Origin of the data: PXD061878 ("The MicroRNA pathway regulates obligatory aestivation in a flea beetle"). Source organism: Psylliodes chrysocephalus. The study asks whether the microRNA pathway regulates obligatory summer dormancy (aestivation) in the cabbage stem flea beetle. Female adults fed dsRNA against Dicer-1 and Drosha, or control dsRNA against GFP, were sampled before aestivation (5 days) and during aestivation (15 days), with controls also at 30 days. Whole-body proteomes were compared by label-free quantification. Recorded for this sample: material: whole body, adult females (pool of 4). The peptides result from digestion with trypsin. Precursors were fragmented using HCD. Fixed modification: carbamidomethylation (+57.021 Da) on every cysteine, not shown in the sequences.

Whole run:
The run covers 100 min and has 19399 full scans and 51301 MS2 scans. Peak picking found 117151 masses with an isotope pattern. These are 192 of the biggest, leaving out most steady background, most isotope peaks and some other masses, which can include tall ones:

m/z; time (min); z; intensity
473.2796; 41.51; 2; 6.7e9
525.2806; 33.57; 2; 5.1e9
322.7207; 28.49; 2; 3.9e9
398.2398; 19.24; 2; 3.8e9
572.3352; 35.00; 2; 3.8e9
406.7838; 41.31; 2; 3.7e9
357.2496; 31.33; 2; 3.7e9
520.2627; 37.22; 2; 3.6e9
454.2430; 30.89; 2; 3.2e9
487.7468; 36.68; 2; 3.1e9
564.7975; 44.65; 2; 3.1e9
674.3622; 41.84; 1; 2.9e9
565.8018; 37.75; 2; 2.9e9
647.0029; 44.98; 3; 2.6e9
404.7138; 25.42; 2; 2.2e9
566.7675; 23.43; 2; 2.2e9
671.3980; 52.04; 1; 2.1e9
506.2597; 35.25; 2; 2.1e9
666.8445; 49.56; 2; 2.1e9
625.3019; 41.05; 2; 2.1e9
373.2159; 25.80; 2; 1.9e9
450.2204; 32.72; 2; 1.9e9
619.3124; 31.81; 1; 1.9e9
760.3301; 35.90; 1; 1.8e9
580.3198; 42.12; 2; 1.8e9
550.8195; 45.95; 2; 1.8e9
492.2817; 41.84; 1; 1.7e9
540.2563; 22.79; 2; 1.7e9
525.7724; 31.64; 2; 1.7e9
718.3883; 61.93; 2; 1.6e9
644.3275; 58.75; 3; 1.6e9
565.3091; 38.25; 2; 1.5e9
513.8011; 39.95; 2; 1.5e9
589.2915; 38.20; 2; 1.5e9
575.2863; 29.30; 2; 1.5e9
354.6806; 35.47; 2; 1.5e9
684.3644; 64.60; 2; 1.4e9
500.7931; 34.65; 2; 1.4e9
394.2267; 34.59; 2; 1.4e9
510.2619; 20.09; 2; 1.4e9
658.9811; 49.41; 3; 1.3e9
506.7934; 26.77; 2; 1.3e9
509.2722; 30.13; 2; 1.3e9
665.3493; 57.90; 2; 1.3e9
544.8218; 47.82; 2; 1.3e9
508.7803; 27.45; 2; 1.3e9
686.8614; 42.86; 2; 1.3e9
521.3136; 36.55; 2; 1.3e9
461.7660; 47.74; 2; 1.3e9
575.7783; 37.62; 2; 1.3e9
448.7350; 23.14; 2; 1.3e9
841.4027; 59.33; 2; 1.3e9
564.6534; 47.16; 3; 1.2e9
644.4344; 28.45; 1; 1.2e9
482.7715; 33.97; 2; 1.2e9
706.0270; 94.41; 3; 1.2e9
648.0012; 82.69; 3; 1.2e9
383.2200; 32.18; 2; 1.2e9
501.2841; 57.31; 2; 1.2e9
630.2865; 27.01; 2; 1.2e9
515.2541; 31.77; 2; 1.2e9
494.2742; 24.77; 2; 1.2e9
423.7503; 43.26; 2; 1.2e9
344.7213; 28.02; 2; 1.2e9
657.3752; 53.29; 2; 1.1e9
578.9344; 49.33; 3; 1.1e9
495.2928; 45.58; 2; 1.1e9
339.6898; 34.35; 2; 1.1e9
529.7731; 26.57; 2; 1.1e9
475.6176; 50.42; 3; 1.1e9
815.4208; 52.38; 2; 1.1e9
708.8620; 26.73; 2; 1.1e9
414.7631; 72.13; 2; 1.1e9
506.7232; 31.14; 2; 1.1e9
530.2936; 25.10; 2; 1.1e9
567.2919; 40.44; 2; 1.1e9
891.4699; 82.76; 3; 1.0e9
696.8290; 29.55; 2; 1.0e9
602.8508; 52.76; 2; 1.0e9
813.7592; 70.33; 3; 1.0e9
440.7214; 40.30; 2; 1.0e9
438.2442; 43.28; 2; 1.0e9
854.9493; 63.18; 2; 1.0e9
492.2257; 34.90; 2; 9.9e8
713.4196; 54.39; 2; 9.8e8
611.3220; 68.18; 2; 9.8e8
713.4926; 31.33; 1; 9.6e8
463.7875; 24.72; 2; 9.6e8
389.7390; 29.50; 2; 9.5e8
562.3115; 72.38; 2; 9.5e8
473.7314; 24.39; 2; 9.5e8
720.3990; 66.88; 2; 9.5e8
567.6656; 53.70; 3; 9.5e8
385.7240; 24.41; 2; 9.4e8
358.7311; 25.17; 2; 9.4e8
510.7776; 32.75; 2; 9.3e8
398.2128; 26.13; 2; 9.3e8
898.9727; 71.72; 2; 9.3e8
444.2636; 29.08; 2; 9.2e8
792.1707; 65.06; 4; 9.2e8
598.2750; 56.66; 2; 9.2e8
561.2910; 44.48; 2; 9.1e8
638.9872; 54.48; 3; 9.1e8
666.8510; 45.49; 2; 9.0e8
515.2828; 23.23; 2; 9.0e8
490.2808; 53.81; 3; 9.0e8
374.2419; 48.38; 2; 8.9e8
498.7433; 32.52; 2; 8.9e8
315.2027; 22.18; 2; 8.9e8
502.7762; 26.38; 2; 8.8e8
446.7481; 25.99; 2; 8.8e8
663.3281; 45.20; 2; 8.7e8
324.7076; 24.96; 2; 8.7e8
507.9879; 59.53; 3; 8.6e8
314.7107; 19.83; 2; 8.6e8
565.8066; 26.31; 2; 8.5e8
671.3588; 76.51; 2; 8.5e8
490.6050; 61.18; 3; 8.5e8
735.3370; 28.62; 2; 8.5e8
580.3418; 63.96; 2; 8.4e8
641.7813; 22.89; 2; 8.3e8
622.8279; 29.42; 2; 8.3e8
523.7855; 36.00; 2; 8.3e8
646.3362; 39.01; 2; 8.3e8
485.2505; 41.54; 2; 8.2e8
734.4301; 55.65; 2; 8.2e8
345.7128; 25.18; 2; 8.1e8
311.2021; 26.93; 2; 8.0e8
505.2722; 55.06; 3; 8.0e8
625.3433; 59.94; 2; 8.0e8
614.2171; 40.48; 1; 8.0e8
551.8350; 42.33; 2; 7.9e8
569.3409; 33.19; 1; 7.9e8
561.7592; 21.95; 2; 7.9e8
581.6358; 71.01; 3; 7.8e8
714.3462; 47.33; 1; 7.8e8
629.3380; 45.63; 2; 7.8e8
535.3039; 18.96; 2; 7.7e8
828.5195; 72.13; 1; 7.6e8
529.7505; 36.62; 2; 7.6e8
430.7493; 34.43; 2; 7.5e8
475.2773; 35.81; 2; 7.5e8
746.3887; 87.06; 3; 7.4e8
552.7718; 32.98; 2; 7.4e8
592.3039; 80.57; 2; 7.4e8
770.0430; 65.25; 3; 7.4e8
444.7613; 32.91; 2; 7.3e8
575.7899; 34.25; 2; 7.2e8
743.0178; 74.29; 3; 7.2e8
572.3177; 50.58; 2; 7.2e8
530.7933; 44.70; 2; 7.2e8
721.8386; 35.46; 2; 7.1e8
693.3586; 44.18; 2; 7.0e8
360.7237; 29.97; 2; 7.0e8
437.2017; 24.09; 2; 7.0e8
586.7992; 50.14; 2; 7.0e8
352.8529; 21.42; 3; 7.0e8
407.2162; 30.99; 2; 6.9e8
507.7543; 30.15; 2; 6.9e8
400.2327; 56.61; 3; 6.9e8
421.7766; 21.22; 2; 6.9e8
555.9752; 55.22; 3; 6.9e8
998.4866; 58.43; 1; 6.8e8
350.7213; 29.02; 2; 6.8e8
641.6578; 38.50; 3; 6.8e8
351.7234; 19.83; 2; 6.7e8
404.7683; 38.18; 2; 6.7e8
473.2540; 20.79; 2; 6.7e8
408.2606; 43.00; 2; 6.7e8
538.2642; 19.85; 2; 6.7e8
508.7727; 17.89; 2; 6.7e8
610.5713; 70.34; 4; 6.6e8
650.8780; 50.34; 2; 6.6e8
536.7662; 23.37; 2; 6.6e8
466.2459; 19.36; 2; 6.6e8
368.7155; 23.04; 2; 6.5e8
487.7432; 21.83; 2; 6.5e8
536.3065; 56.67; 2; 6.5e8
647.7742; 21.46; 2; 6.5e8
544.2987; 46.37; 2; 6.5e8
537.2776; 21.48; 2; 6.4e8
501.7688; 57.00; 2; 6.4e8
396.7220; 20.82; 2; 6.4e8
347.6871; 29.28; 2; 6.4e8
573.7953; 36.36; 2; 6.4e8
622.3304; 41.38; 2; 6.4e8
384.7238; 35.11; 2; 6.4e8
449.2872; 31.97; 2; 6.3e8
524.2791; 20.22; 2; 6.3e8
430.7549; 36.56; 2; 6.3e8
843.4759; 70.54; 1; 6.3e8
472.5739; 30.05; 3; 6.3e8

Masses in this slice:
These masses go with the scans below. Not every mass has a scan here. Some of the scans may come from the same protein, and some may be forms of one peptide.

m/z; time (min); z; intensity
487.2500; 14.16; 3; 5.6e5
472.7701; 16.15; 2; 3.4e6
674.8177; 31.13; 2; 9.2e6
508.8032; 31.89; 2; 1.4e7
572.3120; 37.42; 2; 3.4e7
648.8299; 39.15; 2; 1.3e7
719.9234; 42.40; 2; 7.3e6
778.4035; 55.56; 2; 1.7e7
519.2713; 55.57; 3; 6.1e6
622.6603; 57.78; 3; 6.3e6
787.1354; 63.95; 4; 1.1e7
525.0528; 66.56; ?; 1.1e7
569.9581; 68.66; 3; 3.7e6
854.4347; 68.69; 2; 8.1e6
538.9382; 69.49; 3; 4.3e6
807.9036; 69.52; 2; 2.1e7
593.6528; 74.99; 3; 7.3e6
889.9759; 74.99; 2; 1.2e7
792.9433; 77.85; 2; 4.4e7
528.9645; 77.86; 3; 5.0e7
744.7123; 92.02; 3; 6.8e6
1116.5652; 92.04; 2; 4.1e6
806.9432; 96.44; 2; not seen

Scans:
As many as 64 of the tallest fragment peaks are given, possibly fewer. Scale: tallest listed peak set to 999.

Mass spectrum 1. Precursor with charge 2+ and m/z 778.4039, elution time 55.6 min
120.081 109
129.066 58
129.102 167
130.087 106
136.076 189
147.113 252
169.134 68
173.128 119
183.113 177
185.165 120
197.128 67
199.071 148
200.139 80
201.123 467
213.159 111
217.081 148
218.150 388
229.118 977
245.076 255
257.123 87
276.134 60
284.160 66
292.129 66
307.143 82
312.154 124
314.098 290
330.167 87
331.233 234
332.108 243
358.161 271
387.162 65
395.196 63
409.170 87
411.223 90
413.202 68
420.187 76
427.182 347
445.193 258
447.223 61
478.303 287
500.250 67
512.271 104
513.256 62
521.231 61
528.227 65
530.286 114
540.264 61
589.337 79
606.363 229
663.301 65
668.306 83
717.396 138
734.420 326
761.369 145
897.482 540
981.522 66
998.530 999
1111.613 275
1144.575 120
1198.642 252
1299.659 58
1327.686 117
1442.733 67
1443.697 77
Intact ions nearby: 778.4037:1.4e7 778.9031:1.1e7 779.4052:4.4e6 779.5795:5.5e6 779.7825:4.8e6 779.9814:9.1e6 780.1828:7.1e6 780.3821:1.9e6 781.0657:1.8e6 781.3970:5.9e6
Peak identities: y_1 +K 147.113; y_2 +A 218.150; y_3 +L 331.233; y_4 +F 478.303; y_5 +Q 606.363; y_6 +Q 734.420; y_7 +Y 897.482; y_8 +T 998.530; y_9 +L 1111.613; y_10 +S 1198.642; y_11 +E 1327.686; b_2 +LD 229.118; b_3 +E 358.161; b_4 +S 445.193; y_1-H2O 129.102; y_1-NH3 130.087; y_2-H2O 200.139; y_5-NH3 589.337; y_6-NH3 717.396; b_4-H2O 427.182; b_5-H2O 540.264; a_2 201.123; a_3 330.167; int ES-H2O 199.071; int ES 217.081; int DE 245.076; int QQ 257.123; int QF 276.134; int YQ 292.129; int DES-H2O 314.098; int DES 332.108; int YQQ 420.187; Imm-F 120.081; Imm-Y 136.076
Rank 1: LDESLTYQQFLAK 99%
Protein: Spectrin alpha chain (PSYICH_LOCUS6512, A0A9P0G8J2)

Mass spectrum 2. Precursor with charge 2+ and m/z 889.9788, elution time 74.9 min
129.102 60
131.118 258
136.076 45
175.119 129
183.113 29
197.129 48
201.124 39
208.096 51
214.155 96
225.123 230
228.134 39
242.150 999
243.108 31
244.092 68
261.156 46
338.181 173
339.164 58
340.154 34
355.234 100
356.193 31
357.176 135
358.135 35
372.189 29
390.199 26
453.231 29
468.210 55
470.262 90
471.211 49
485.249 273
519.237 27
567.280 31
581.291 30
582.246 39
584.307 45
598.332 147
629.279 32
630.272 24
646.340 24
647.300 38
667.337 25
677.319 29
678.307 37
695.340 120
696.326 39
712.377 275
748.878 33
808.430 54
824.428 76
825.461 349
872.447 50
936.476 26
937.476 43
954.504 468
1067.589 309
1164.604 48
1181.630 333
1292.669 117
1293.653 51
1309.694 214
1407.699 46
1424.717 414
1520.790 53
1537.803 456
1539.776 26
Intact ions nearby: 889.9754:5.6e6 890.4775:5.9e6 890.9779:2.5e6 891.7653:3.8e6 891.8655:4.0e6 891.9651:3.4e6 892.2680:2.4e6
Peak identities: y_1 +R 175.119; y_2 +Y 338.181; y_3 +F 485.249; y_4 +L 598.332; y_5 +N 712.377; y_10 1309.694; y_11 +D 1424.717; y_12 +L 1537.803; b_2 +LQ 242.150; b_3 +L 355.234; b_4 +D 470.262; b_9 1067.589; b_10 +N 1181.630; y_10-NH3 1292.669; y_10-H2O^2 646.340; y_11-NH3 1407.699; y_12-NH3 1520.790; y_13-H2O^2 824.428; b_2-NH3 225.123; b_4-NH3 453.231; b_5-NH3 581.291; b_6-NH3 695.340; b_7-NH3 808.430; b_8-H2O 936.476; b_8-NH3 937.476; b_10-NH3 1164.604; a_2 214.155; int NL 228.134; int QN 243.108; int DQ 244.092; int QNL 356.193; int QLD 357.176; int DQN 358.135; Imm-Y 136.076
Rank 1: LQLDQNLELNLFYR 99%
Protein: Spectrin alpha chain (PSYICH_LOCUS6512, A0A9P0G8J2)

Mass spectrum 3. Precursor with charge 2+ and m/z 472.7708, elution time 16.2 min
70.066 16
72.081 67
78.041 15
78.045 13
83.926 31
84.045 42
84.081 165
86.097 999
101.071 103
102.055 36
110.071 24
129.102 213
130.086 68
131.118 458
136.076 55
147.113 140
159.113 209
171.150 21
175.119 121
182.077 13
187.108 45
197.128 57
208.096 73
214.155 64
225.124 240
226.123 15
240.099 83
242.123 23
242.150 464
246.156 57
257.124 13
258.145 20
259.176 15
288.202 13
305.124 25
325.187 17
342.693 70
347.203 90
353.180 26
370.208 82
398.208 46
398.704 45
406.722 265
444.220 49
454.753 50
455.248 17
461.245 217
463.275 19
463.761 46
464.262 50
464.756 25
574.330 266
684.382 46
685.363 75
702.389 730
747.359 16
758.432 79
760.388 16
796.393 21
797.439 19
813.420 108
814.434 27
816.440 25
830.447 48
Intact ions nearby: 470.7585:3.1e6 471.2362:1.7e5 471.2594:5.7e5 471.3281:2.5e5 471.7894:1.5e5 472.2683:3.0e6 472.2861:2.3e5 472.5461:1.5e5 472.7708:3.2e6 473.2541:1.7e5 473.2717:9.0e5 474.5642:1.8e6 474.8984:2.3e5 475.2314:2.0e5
Peak identities: y_1 +R 175.119; y_2 +A 246.156; y_3 +T 347.203; y_4 +N 461.245; y_5 +L 574.330; y_6 +Q 702.389; y_7 +Q 830.447; b_2 +LQ 242.150; b_3 +Q 370.208; y_4-NH3 444.220; y_6-H2O 684.382; y_6-NH3 685.363; y_6-H2O^2 342.693; y_7-NH3 813.420; y_7-H2O^2 406.722; b_2-NH3 225.124; b_3-NH3 353.180; a_2 214.155; parent-NH3^2 463.761; int QQ 257.124; Imm-Q-NH3 84.045; Imm-L/I 86.097; Imm-Q 101.071; parent-NH3^2 M+1 464.262
Rank 1: LQQLNTAR picked at isotope +1 99%
Protein: Spectrin alpha chain (PSYICH_LOCUS6512, A0A9P0G8J2)

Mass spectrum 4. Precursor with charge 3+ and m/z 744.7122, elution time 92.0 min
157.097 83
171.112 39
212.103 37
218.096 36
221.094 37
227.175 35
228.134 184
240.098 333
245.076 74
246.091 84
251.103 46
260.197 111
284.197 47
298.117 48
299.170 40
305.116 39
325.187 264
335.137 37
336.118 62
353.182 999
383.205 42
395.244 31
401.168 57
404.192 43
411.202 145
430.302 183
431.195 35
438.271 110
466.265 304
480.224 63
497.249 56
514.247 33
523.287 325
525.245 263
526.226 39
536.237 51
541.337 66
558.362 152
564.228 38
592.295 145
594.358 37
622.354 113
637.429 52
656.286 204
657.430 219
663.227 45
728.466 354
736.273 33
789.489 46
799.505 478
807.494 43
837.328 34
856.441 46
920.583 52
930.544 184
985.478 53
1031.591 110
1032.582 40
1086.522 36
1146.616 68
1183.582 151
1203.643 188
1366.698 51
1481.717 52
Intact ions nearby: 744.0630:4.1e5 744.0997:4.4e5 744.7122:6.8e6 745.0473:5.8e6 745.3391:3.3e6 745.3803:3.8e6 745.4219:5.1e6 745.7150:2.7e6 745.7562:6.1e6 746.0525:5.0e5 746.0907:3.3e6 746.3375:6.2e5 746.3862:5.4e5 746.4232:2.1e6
Peak identities: y_2 +LK 260.197; y_4 +GL 430.302; y_5 +Q 558.362; y_6 +V 657.430; y_7 +A 728.466; y_8 +A 799.505; y_9 +M 930.544; y_10 +T 1031.591; y_11 +D 1146.616; y_12 +G 1203.643; y_13 +Y 1366.698; y_14 +D 1481.717; b_2 +[Gln->pyro-Glu]-QQ 240.098; b_3 +L 353.182; b_4 +L 466.265; b_5 +G 523.287; b_6 +V 622.354; y_5-NH3 541.337; a_2 212.103; a_3 325.187; a_4 438.271; a_6 594.358; int GV 157.097; int LG 171.112; int YG 221.094; int LL 227.175; int VQ 228.134; int ED 245.076; int LLG 284.197; int AVQ 299.170; int DYG 336.118; int GVED 401.168
Rank 1: [Gln->pyro-Glu]-QQLLGVEDYGDTMAAVQGLLK 99%
Protein: Spectrin alpha chain (PSYICH_LOCUS6512, A0A9P0G8J2)
Probable co-eluting peptide: TPILLVTSLIPTEGFINFMK, 3+, precursor 745.42. Ions: b_6 637.429; y_7 856.441; y_8 985.478; y_9 1086.522; y_10 1183.582

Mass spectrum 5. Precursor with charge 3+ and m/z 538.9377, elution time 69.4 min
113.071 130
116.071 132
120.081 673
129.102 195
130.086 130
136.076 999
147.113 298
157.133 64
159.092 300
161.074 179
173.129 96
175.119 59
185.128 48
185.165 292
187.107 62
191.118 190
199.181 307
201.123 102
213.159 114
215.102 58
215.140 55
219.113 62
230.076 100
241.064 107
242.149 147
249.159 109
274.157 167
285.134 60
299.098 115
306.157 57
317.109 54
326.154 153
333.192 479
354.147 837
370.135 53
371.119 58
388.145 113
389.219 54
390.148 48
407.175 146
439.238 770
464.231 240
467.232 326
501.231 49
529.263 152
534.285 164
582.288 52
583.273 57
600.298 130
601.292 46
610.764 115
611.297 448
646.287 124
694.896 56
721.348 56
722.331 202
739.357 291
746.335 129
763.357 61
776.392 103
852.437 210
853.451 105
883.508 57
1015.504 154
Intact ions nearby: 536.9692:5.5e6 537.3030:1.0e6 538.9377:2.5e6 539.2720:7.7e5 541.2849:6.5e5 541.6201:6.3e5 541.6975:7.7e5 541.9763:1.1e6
Peak identities: y_1 +K 147.113; y_2 +W 333.192; y_3 +M 464.231; y_4 +F 611.297; y_4^2 306.157; y_5 +Q 739.357; y_6 +L 852.437; y_7 +Y 1015.504; b_2 +LV 213.159; b_5 +DNS 529.263; b_6 +A 600.298; b_7 +Y 763.357; y_1-H2O 129.102; y_1-NH3 130.086; y_5-NH3 722.331; b_6-H2O 582.288; b_6-NH3 583.273; b_7-NH3 746.335; a_2 185.165; int VD-CO 187.107; int VD 215.102; int DN 230.076; int LQ 242.149; int DNS-H2O 299.098; int DNS 317.109; int DNSA 388.145; int LQF 389.219; int QFM 407.175; Imm-F 120.081; Imm-Y 136.076; Imm-W 159.092
Rank 1: LVDNSAYLQFMWK 99%
Protein: Spectrin alpha chain (PSYICH_LOCUS6512, A0A9P0G8J2)

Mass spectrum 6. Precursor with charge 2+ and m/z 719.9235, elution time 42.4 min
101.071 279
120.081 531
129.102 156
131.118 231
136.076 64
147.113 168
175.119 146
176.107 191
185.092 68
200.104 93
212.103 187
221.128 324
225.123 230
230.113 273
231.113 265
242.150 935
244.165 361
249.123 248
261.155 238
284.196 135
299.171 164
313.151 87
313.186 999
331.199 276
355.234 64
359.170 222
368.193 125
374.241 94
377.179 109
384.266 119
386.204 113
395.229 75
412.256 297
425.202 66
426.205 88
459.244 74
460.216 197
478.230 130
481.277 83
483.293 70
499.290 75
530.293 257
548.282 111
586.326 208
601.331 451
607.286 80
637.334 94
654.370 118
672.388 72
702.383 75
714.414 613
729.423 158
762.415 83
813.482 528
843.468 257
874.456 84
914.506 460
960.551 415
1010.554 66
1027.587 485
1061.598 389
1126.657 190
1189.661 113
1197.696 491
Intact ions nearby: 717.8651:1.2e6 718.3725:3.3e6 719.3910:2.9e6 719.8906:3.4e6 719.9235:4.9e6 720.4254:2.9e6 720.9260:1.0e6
Peak identities: y_1 +K 147.113; y_2 +N 261.155; y_3 +I 374.241; y_7 729.423; y_8 +N 843.468; y_9 +A 914.506; y_10 +L 1027.587; y_11 +V 1126.657; y_12 +A 1197.696; b_2 +IQ 242.150; b_3 +A 313.186; b_4 +V 412.256; y_1-H2O 129.102; y_10-NH3 1010.554; b_2-NH3 225.123; b_4-NH3 395.229; int AVL 284.196; int QAV 299.171; int AVLA 355.234; Imm-Q 101.071
Rank 1: IQAVLANGANLINK 99%
Protein: Spectrin alpha chain (PSYICH_LOCUS6512, A0A9P0G8J2)

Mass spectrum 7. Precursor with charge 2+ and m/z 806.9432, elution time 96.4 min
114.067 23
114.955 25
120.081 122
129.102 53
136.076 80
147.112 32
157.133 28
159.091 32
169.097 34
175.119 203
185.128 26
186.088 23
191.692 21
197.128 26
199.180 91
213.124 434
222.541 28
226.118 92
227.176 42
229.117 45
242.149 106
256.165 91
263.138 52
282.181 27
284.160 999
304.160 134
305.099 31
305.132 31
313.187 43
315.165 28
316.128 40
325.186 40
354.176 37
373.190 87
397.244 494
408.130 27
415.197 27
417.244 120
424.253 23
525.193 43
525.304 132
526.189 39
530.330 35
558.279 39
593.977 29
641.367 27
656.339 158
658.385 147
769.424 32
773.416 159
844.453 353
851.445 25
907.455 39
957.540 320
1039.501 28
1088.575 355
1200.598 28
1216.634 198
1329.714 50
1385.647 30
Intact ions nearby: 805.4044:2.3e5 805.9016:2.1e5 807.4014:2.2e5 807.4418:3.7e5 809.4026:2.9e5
Peak identities: y_1 +R 175.119; y_2 +E 304.160; y_3 +I 417.244; y_4 +L 530.330; y_5 +Q 658.385; y_6 +D 773.416; y_7 +A 844.453; y_8 +L 957.540; y_9 +M 1088.575; y_10 +Q 1216.634; y_11 +L 1329.714; b_2 +[Formyl]-IA 213.124; b_3 +A 284.160; b_4 +L 397.244; b_5 +Q 525.304; b_6 +M 656.339; b_7 +L 769.424; y_5-NH3 641.367; a_2 185.128; a_3 256.165; int LI-CO 199.180; int LI 227.176; int LQ 242.149; int ALQ 313.187; int LQM 373.190
Rank 1: [Formyl]-IAALQMLADQLIER 90%
Protein: Spectrin alpha chain (PSYICH_LOCUS6512, A0A9P0G8J2)

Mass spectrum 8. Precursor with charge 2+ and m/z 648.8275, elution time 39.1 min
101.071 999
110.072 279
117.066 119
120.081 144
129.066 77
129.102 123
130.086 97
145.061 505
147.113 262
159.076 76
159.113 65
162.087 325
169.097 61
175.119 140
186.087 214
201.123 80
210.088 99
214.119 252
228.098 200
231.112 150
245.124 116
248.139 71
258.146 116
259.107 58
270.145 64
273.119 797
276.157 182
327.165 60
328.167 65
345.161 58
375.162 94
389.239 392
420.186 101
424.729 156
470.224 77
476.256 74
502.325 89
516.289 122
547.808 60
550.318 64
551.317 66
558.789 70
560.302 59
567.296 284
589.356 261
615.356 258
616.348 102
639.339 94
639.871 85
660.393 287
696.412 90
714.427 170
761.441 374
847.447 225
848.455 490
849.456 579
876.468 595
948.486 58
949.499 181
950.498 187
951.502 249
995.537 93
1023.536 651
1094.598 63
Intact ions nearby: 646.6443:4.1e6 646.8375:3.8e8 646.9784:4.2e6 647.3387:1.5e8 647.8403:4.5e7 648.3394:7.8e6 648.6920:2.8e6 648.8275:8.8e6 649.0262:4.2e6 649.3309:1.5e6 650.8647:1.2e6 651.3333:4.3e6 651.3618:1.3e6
Peak identities: y_1 +K 147.113; y_2 +E 276.157; y_3 +L 389.239; y_4 +I 502.325; y_5 +S 589.356; y_6 +A 660.393; y_7 +T 761.441; y_8 +D 876.468; y_9 +F 1023.536; b_2 +SG 145.061; b_3 +Q 273.119; b_4 +F 420.186; y_1-H2O 129.102; y_1-NH3 130.086; y_2-H2O 258.146; y_10-H2O^2 567.296; a_2 117.066; a_3 245.124; int AS 159.076; int GQ 186.087; int SI 201.123; Imm-Q 101.071; Imm-F 120.081
Rank 1: SGQFDTASILEK picked at isotope +1 99%
Protein: Spectrin alpha chain (PSYICH_LOCUS6512, A0A9P0G8J2)

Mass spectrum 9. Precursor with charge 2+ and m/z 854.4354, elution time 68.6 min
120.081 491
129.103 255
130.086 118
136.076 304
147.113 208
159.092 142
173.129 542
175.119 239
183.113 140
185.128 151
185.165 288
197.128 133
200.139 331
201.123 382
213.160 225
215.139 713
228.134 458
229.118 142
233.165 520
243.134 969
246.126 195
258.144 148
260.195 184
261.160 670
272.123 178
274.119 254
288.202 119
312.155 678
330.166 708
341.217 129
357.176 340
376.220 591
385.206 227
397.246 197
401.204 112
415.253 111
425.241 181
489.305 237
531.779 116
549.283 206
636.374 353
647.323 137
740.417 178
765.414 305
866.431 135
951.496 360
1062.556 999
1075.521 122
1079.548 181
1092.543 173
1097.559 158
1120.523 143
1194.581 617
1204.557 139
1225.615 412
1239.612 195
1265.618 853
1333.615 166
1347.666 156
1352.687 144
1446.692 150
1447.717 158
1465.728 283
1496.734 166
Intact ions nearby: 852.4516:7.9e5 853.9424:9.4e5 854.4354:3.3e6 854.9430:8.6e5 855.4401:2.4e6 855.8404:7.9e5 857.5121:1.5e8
Peak identities: y_1 +K 147.113; y_3 +TQ 376.220; y_4 +L 489.305; y_5 +F 636.374; y_6 +E 765.414; y_7 +W 951.496; y_8 +Q 1079.548; y_9 +D 1194.581; y_10 +A 1265.618; y_12 +SI 1465.728; b_2 +LE 243.134; b_3 +S 330.166; y_1-H2O 129.103; y_1-NH3 130.086; y_2-NH3 258.144; y_12-H2O 1447.717; b_3-H2O 312.155; b_4-H2O 425.241; a_2 215.139; int SI-CO 173.129; int SI-H2O 183.113; int IA 185.128; int SI 201.123; int FL-CO 233.165; int FL 261.160; int ESIA 401.204; Imm-F 120.081; Imm-W 159.092
Rank 1: LESIADQWEFLTQK 99%
Protein: Spectrin alpha chain (PSYICH_LOCUS6512, A0A9P0G8J2)

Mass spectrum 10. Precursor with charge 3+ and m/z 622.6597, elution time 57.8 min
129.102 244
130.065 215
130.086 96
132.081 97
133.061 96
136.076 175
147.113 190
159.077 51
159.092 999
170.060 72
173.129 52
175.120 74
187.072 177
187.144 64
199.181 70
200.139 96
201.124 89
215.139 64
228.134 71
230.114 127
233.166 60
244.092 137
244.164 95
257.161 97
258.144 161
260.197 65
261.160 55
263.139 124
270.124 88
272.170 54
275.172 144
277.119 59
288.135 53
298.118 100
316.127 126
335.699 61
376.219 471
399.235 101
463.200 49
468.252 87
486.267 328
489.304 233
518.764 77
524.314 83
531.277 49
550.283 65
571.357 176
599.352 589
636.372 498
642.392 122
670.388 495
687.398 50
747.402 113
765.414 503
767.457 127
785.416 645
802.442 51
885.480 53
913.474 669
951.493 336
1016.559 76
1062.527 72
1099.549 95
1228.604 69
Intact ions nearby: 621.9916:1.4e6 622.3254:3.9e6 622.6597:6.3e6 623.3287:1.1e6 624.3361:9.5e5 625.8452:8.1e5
Peak identities: y_1 +K 147.113; y_2 +Q 275.172; y_3 +T 376.219; y_4 +L 489.304; y_5 +F 636.372; y_6 +E 765.414; y_7 +W 951.493; b_3 +RLE 399.235; b_4 +S 486.267; b_5 +I 599.352; b_6 +A 670.388; b_6^2 335.699; b_7 +D 785.416; b_8 +Q 913.474; b_9 +W 1099.549; b_9^2 550.283; b_10 +E 1228.604; y_1-H2O 129.102; y_1-NH3 130.086; y_2-H2O 257.161; y_2-NH3 258.144; y_6-H2O 747.402; y_8-NH3 1062.527; y_8-H2O^2 531.277; b_4-H2O 468.252; a_5 571.357; a_6 642.392; a_8 885.480; int AD-CO 159.077; int SI-CO 173.129; int AD 187.072; int LT-CO 187.144; int SI 201.124; int LT 215.139; int TQ 230.114; int FL-CO 233.166; int DQ 244.092; int FL 261.160; int EF 277.119; int WE-CO 288.135; int WE-H2O 298.118; int WE 316.127; int WEF 463.200; Imm-W 159.092
Rank 1: RLESIADQWEFLTQK picked at isotope +2 99%
Protein: Spectrin alpha chain (PSYICH_LOCUS6512, A0A9P0G8J2)

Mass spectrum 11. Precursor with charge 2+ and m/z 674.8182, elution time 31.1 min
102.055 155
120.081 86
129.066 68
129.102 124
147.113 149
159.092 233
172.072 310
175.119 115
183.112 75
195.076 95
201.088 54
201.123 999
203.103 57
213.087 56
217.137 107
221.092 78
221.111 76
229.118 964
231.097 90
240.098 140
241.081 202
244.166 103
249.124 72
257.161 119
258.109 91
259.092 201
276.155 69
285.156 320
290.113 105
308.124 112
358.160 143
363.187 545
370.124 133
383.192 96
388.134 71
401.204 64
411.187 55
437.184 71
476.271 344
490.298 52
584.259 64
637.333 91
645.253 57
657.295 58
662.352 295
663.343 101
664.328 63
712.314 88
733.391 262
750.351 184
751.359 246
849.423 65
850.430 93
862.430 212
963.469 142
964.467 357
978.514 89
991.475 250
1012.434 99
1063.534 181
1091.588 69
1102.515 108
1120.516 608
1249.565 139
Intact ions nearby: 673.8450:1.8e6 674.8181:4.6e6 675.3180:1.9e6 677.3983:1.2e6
Peak identities: y_1 +K 147.113; y_2 +E 276.155; y_3 +S 363.187; y_4 +I 476.271; y_5 +W 662.352; y_6 +A 733.391; y_7 +E 862.430; y_8 +E 991.475; y_9 +E 1120.516; y_10 +E 1249.565; b_2 +VE 229.118; b_3 +E 358.160; y_1-H2O 129.102; y_9-H2O 1102.515; a_2 201.123; int EA 201.088; int EE-CO 231.097; int EE-H2O 241.081; int EE 259.092; int EEE-H2O 370.124; int EEE 388.134; Imm-E 102.055; Imm-W 159.092
Rank 1: VEEEEAWISEK 99%
Protein: Spectrin alpha chain (PSYICH_LOCUS6512, A0A9P0G8J2)
Probable co-eluting peptide: GNIVNVSSVNGMR, 2+, precursor 673.85. Ions: b_2 172.072; y_1 175.119; b_3 285.156; y_7 750.351; y_8 849.423; y_9 963.469

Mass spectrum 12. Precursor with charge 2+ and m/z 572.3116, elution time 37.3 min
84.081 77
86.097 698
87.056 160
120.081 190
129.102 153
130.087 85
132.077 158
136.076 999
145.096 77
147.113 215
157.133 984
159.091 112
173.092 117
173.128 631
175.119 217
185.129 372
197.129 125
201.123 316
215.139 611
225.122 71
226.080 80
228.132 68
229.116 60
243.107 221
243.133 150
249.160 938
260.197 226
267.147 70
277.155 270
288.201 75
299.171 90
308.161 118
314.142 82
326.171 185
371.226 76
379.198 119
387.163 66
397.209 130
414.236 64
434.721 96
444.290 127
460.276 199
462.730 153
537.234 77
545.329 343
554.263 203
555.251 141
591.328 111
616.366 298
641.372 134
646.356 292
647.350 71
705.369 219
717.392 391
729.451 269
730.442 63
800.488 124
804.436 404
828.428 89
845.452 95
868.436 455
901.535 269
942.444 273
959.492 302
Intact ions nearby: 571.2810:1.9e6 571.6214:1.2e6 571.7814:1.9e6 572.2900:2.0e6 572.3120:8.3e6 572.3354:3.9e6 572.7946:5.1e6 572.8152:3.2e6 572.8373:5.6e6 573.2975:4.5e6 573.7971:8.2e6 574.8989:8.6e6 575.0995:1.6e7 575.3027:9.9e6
Peak identities: y_1 +K 147.113; y_2 +L 260.197; y_4 +AE 460.276; y_5 +W 646.356; y_6 +A 717.392; y_7 +Q 845.452; y_8 +N 959.492; b_2 +AL 185.129; b_3 +N 299.171; y_1-H2O 129.102; y_1-NH3 130.087; y_3-H2O 371.226; y_7-NH3 828.428; a_2 157.133; int WAE 387.163; Imm-K-NH3 84.081; Imm-L/I 86.097; Imm-N 87.056; Imm-W 159.091
Rank 1: ALNQAWAELK 99%
Protein: Spectrin alpha chain (PSYICH_LOCUS6512, A0A9P0G8J2)
Probable co-eluting peptide: EITALAPSTIK, 2+, precursor 572.33. Ions: b_2 243.133; y_5 545.329; y_6 616.366; y_7 729.451; y_8 800.488; y_9 901.535

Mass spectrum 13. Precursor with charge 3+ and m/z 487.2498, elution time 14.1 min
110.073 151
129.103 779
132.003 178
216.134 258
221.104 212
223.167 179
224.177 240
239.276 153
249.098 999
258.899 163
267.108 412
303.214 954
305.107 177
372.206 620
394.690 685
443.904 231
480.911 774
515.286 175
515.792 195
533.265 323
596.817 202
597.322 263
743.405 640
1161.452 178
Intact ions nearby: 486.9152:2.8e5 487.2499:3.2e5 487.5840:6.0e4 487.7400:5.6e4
Peak identities: y_2 +KR 303.214; y_4 +DD 533.265; y_6 +PI 743.405; y_6^2 372.206; y_9^2 +ASK 515.286; y_10^2 +Y 596.817; y_11^3 +H 443.904; b_2 +EH 267.108; b_2-H2O 249.098; parent-H2O^3 480.911; int SK 216.134; Imm-H 110.073; y_9^2 M+1 515.792; y_10^2 M+1 597.322
Rank 1: EHYASKPIDDKR picked at isotope +1 90%
Protein: Spectrin alpha chain (PSYICH_LOCUS6512, A0A9P0G8J2)

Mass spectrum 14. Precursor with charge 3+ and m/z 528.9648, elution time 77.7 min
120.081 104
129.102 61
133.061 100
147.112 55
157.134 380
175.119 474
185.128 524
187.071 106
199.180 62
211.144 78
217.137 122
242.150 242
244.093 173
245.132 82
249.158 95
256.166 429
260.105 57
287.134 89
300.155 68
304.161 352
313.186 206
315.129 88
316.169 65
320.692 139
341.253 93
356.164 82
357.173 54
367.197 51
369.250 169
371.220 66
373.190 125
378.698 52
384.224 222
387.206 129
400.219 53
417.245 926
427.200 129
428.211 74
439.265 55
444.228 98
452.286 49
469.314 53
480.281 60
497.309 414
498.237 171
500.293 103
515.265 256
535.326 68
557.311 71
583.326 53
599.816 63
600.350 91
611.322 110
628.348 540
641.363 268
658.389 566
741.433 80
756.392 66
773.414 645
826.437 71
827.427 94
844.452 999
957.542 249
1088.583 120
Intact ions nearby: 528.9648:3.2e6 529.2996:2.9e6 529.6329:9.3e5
Against scan 7, the neutral mass is about 28.00 Da lighter. The peaks in common include scan 7's y_1, y_2, y_3, y_5, y_6, y_7, y_8 and y_9. Moved by the same mass: scan 7's b_2 to 185.128, b_3 to 256.166, b_4 to 369.250, b_5 to 497.309, b_6 to 628.348.
Peak identities: y_1 +R 175.119; y_2 +E 304.161; y_3 +I 417.245; y_5 +QL 658.389; y_6 +D 773.414; y_7 +A 844.452; y_8 +L 957.542; y_9 +M 1088.583; b_2 +IA 185.128; b_3 +A 256.166; b_4 +L 369.250; b_5 +Q 497.309; b_6 +M 628.348; b_7 +L 741.433; y_2-NH3 287.134; y_3-NH3 400.219; y_5-NH3 641.363; y_5-H2O^2 320.692; y_6-NH3 756.392; y_6-NH3^2 378.698; y_7-H2O 826.437; y_7-NH3 827.427; y_10-H2O^2 599.816; b_5-NH3 480.281; b_6-NH3 611.322; a_2 157.134; a_4 341.253; a_5 469.314; a_6 600.350; int AD 187.071; int ML-CO 217.137; int LQ 242.150; int DQ 244.093; int ML 245.132; int QM 260.105; int LAD 300.155; int ALQ 313.186; int ADQ 315.129; int MLA 316.169; int LQM 373.190; int AALQ 384.224; int LADQ 428.211; int ALQM 444.228
Rank 1: IAALQMLADQLIER 99%
Protein: Spectrin alpha chain (PSYICH_LOCUS6512, A0A9P0G8J2)

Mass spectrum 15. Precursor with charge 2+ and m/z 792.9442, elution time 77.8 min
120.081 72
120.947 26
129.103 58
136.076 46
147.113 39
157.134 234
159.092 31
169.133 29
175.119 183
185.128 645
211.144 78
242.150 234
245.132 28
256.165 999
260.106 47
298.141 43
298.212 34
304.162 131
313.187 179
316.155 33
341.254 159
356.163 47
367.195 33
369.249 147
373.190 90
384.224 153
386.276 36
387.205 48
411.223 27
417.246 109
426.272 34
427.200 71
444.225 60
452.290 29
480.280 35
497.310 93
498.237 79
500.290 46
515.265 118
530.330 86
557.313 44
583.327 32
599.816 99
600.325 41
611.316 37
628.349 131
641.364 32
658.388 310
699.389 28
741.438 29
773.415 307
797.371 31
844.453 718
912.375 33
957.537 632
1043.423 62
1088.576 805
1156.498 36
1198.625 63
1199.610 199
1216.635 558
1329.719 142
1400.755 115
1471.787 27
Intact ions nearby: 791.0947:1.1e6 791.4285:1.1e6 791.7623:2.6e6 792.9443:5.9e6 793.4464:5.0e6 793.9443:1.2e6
Same neutral mass as scan 14, in a different charge state and at about the same time. Shared peaks include that scan's y_1, y_2, y_3, y_5, y_6, y_7, y_8 and y_9.
Peak identities: y_1 +R 175.119; y_2 +E 304.162; y_3 +I 417.246; y_4 +L 530.330; y_5 +Q 658.388; y_6 +D 773.415; y_7 +A 844.453; y_8 +L 957.537; y_9 +M 1088.576; y_10 +Q 1216.635; y_11 +L 1329.719; y_12 +A 1400.755; y_13 +A 1471.787; b_2 +IA 185.128; b_3 +A 256.165; b_4 +L 369.249; b_5 +Q 497.310; b_6 +M 628.349; b_7 +L 741.438; y_5-NH3 641.364; y_10-H2O 1198.625; y_10-NH3 1199.610; y_10-H2O^2 599.816; b_5-NH3 480.280; b_6-NH3 611.316; a_2 157.134; a_4 341.254; int LQ 242.150; int ML 245.132; int QM 260.106; int ALQ 313.187; int LQM 373.190; int AALQ 384.224; int ALQM 444.225
Rank 1: IAALQMLADQLIER 99%
Protein: Spectrin alpha chain (PSYICH_LOCUS6512, A0A9P0G8J2)

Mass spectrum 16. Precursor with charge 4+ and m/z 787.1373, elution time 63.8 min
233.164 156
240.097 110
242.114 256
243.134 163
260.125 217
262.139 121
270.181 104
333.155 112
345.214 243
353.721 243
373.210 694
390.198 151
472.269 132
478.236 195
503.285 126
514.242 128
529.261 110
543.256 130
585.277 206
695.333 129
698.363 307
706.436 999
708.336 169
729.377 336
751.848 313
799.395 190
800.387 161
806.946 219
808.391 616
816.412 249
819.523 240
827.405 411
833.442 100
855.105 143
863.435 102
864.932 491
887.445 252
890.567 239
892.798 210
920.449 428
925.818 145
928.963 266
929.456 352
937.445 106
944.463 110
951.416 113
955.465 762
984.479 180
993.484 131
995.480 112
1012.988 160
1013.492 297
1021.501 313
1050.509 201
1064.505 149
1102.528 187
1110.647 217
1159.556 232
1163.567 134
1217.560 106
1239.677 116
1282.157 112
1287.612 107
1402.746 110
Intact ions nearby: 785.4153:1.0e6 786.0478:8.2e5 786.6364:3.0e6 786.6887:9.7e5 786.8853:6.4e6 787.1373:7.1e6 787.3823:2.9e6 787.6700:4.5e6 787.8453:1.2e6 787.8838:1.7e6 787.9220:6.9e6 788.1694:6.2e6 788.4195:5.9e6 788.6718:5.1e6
Peak identities: y_2 +DK 262.139; y_3 +Q 390.198; y_4 +I 503.285; y_6 +PE 729.377; y_7 +S 816.412; y_8 +A 887.445; y_9 +Y 1050.509; y_13^2 751.848; y_14^2 +L 808.391; y_15^2 +L 864.932; y_16^2 +Q 928.963; y_18^2 +GQ 1021.501; b_5 514.242; b_6 +A 585.277; b_7 +L 698.363; b_8 +E 827.405; b_9 +Q 955.465; b_9^2 478.236; b_10 +F 1102.528; b_11 +G 1159.556; b_12 +Q 1287.612; b_13^2 +Q 708.336; y_16-NH3^2 920.449; y_17-NH3^2 984.479; y_18-NH3^2 1012.988; b_9-H2O 937.445; b_10-NH3^2 543.256; int LE 243.134; int QFG 333.155; y_16^2 M+1 929.456; y_18-NH3^2 M+1 1013.492
Rank 1: AGTFHALEQFGQQLLNSNHYASPEIQDK picked at isotope +2 99%
Protein: Spectrin alpha chain (PSYICH_LOCUS6512, A0A9P0G8J2)

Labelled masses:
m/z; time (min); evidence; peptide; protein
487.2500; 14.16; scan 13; EHYASKPIDDKR picked at isotope +1; Spectrin alpha chain (A0A9P0G8J2)
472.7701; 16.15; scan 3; LQQLNTAR picked at isotope +1; Spectrin alpha chain (A0A9P0G8J2)
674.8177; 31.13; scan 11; VEEEEAWISEK; Spectrin alpha chain (A0A9P0G8J2)
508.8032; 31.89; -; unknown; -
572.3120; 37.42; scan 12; ALNQAWAELK; Spectrin alpha chain (A0A9P0G8J2)
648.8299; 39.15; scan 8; SGQFDTASILEK picked at isotope +1; Spectrin alpha chain (A0A9P0G8J2)
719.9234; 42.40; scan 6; IQAVLANGANLINK; Spectrin alpha chain (A0A9P0G8J2)
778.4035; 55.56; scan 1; LDESLTYQQFLAK; Spectrin alpha chain (A0A9P0G8J2)
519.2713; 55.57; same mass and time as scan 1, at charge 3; LDESLTYQQFLAK; Spectrin alpha chain (A0A9P0G8J2)
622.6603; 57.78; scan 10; RLESIADQWEFLTQK picked at isotope +2; Spectrin alpha chain (A0A9P0G8J2)
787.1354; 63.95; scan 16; AGTFHALEQFGQQLLNSNHYASPEIQDK picked at isotope +2; Spectrin alpha chain (A0A9P0G8J2)
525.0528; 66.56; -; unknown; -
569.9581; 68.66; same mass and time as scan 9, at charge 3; LESIADQWEFLTQK; Spectrin alpha chain (A0A9P0G8J2)
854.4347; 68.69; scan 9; LESIADQWEFLTQK; Spectrin alpha chain (A0A9P0G8J2)
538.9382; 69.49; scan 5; LVDNSAYLQFMWK; Spectrin alpha chain (A0A9P0G8J2)
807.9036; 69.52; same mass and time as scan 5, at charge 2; LVDNSAYLQFMWK; Spectrin alpha chain (A0A9P0G8J2)
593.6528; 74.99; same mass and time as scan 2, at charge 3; LQLDQNLELNLFYR; Spectrin alpha chain (A0A9P0G8J2)
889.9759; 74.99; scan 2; LQLDQNLELNLFYR; Spectrin alpha chain (A0A9P0G8J2)
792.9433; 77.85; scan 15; IAALQMLADQLIER; Spectrin alpha chain (A0A9P0G8J2)
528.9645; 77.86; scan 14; IAALQMLADQLIER; Spectrin alpha chain (A0A9P0G8J2)
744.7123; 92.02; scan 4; [Gln->pyro-Glu]-QQLLGVEDYGDTMAAVQGLLK; Spectrin alpha chain (A0A9P0G8J2)
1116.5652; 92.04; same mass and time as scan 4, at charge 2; [Gln->pyro-Glu]-QQLLGVEDYGDTMAAVQGLLK; Spectrin alpha chain (A0A9P0G8J2)
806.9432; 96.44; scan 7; [Formyl]-IAALQMLADQLIER; Spectrin alpha chain (A0A9P0G8J2)

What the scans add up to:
- Scans 1, 2, 3, 4, 5, 6, 7, 8, 9, 10, 11, 12, 13, 14, 15 and 16: 14 peptides of Spectrin alpha chain (PSYICH_LOCUS6512, A0A9P0G8J2). These scans cover residues 1340-1375, 1387-1400, 1449-1474, 1554-1567, 1580-1594, 1675-1686, 1795-1804, 1814-1858 and 1920-1932 of its 2415 residues.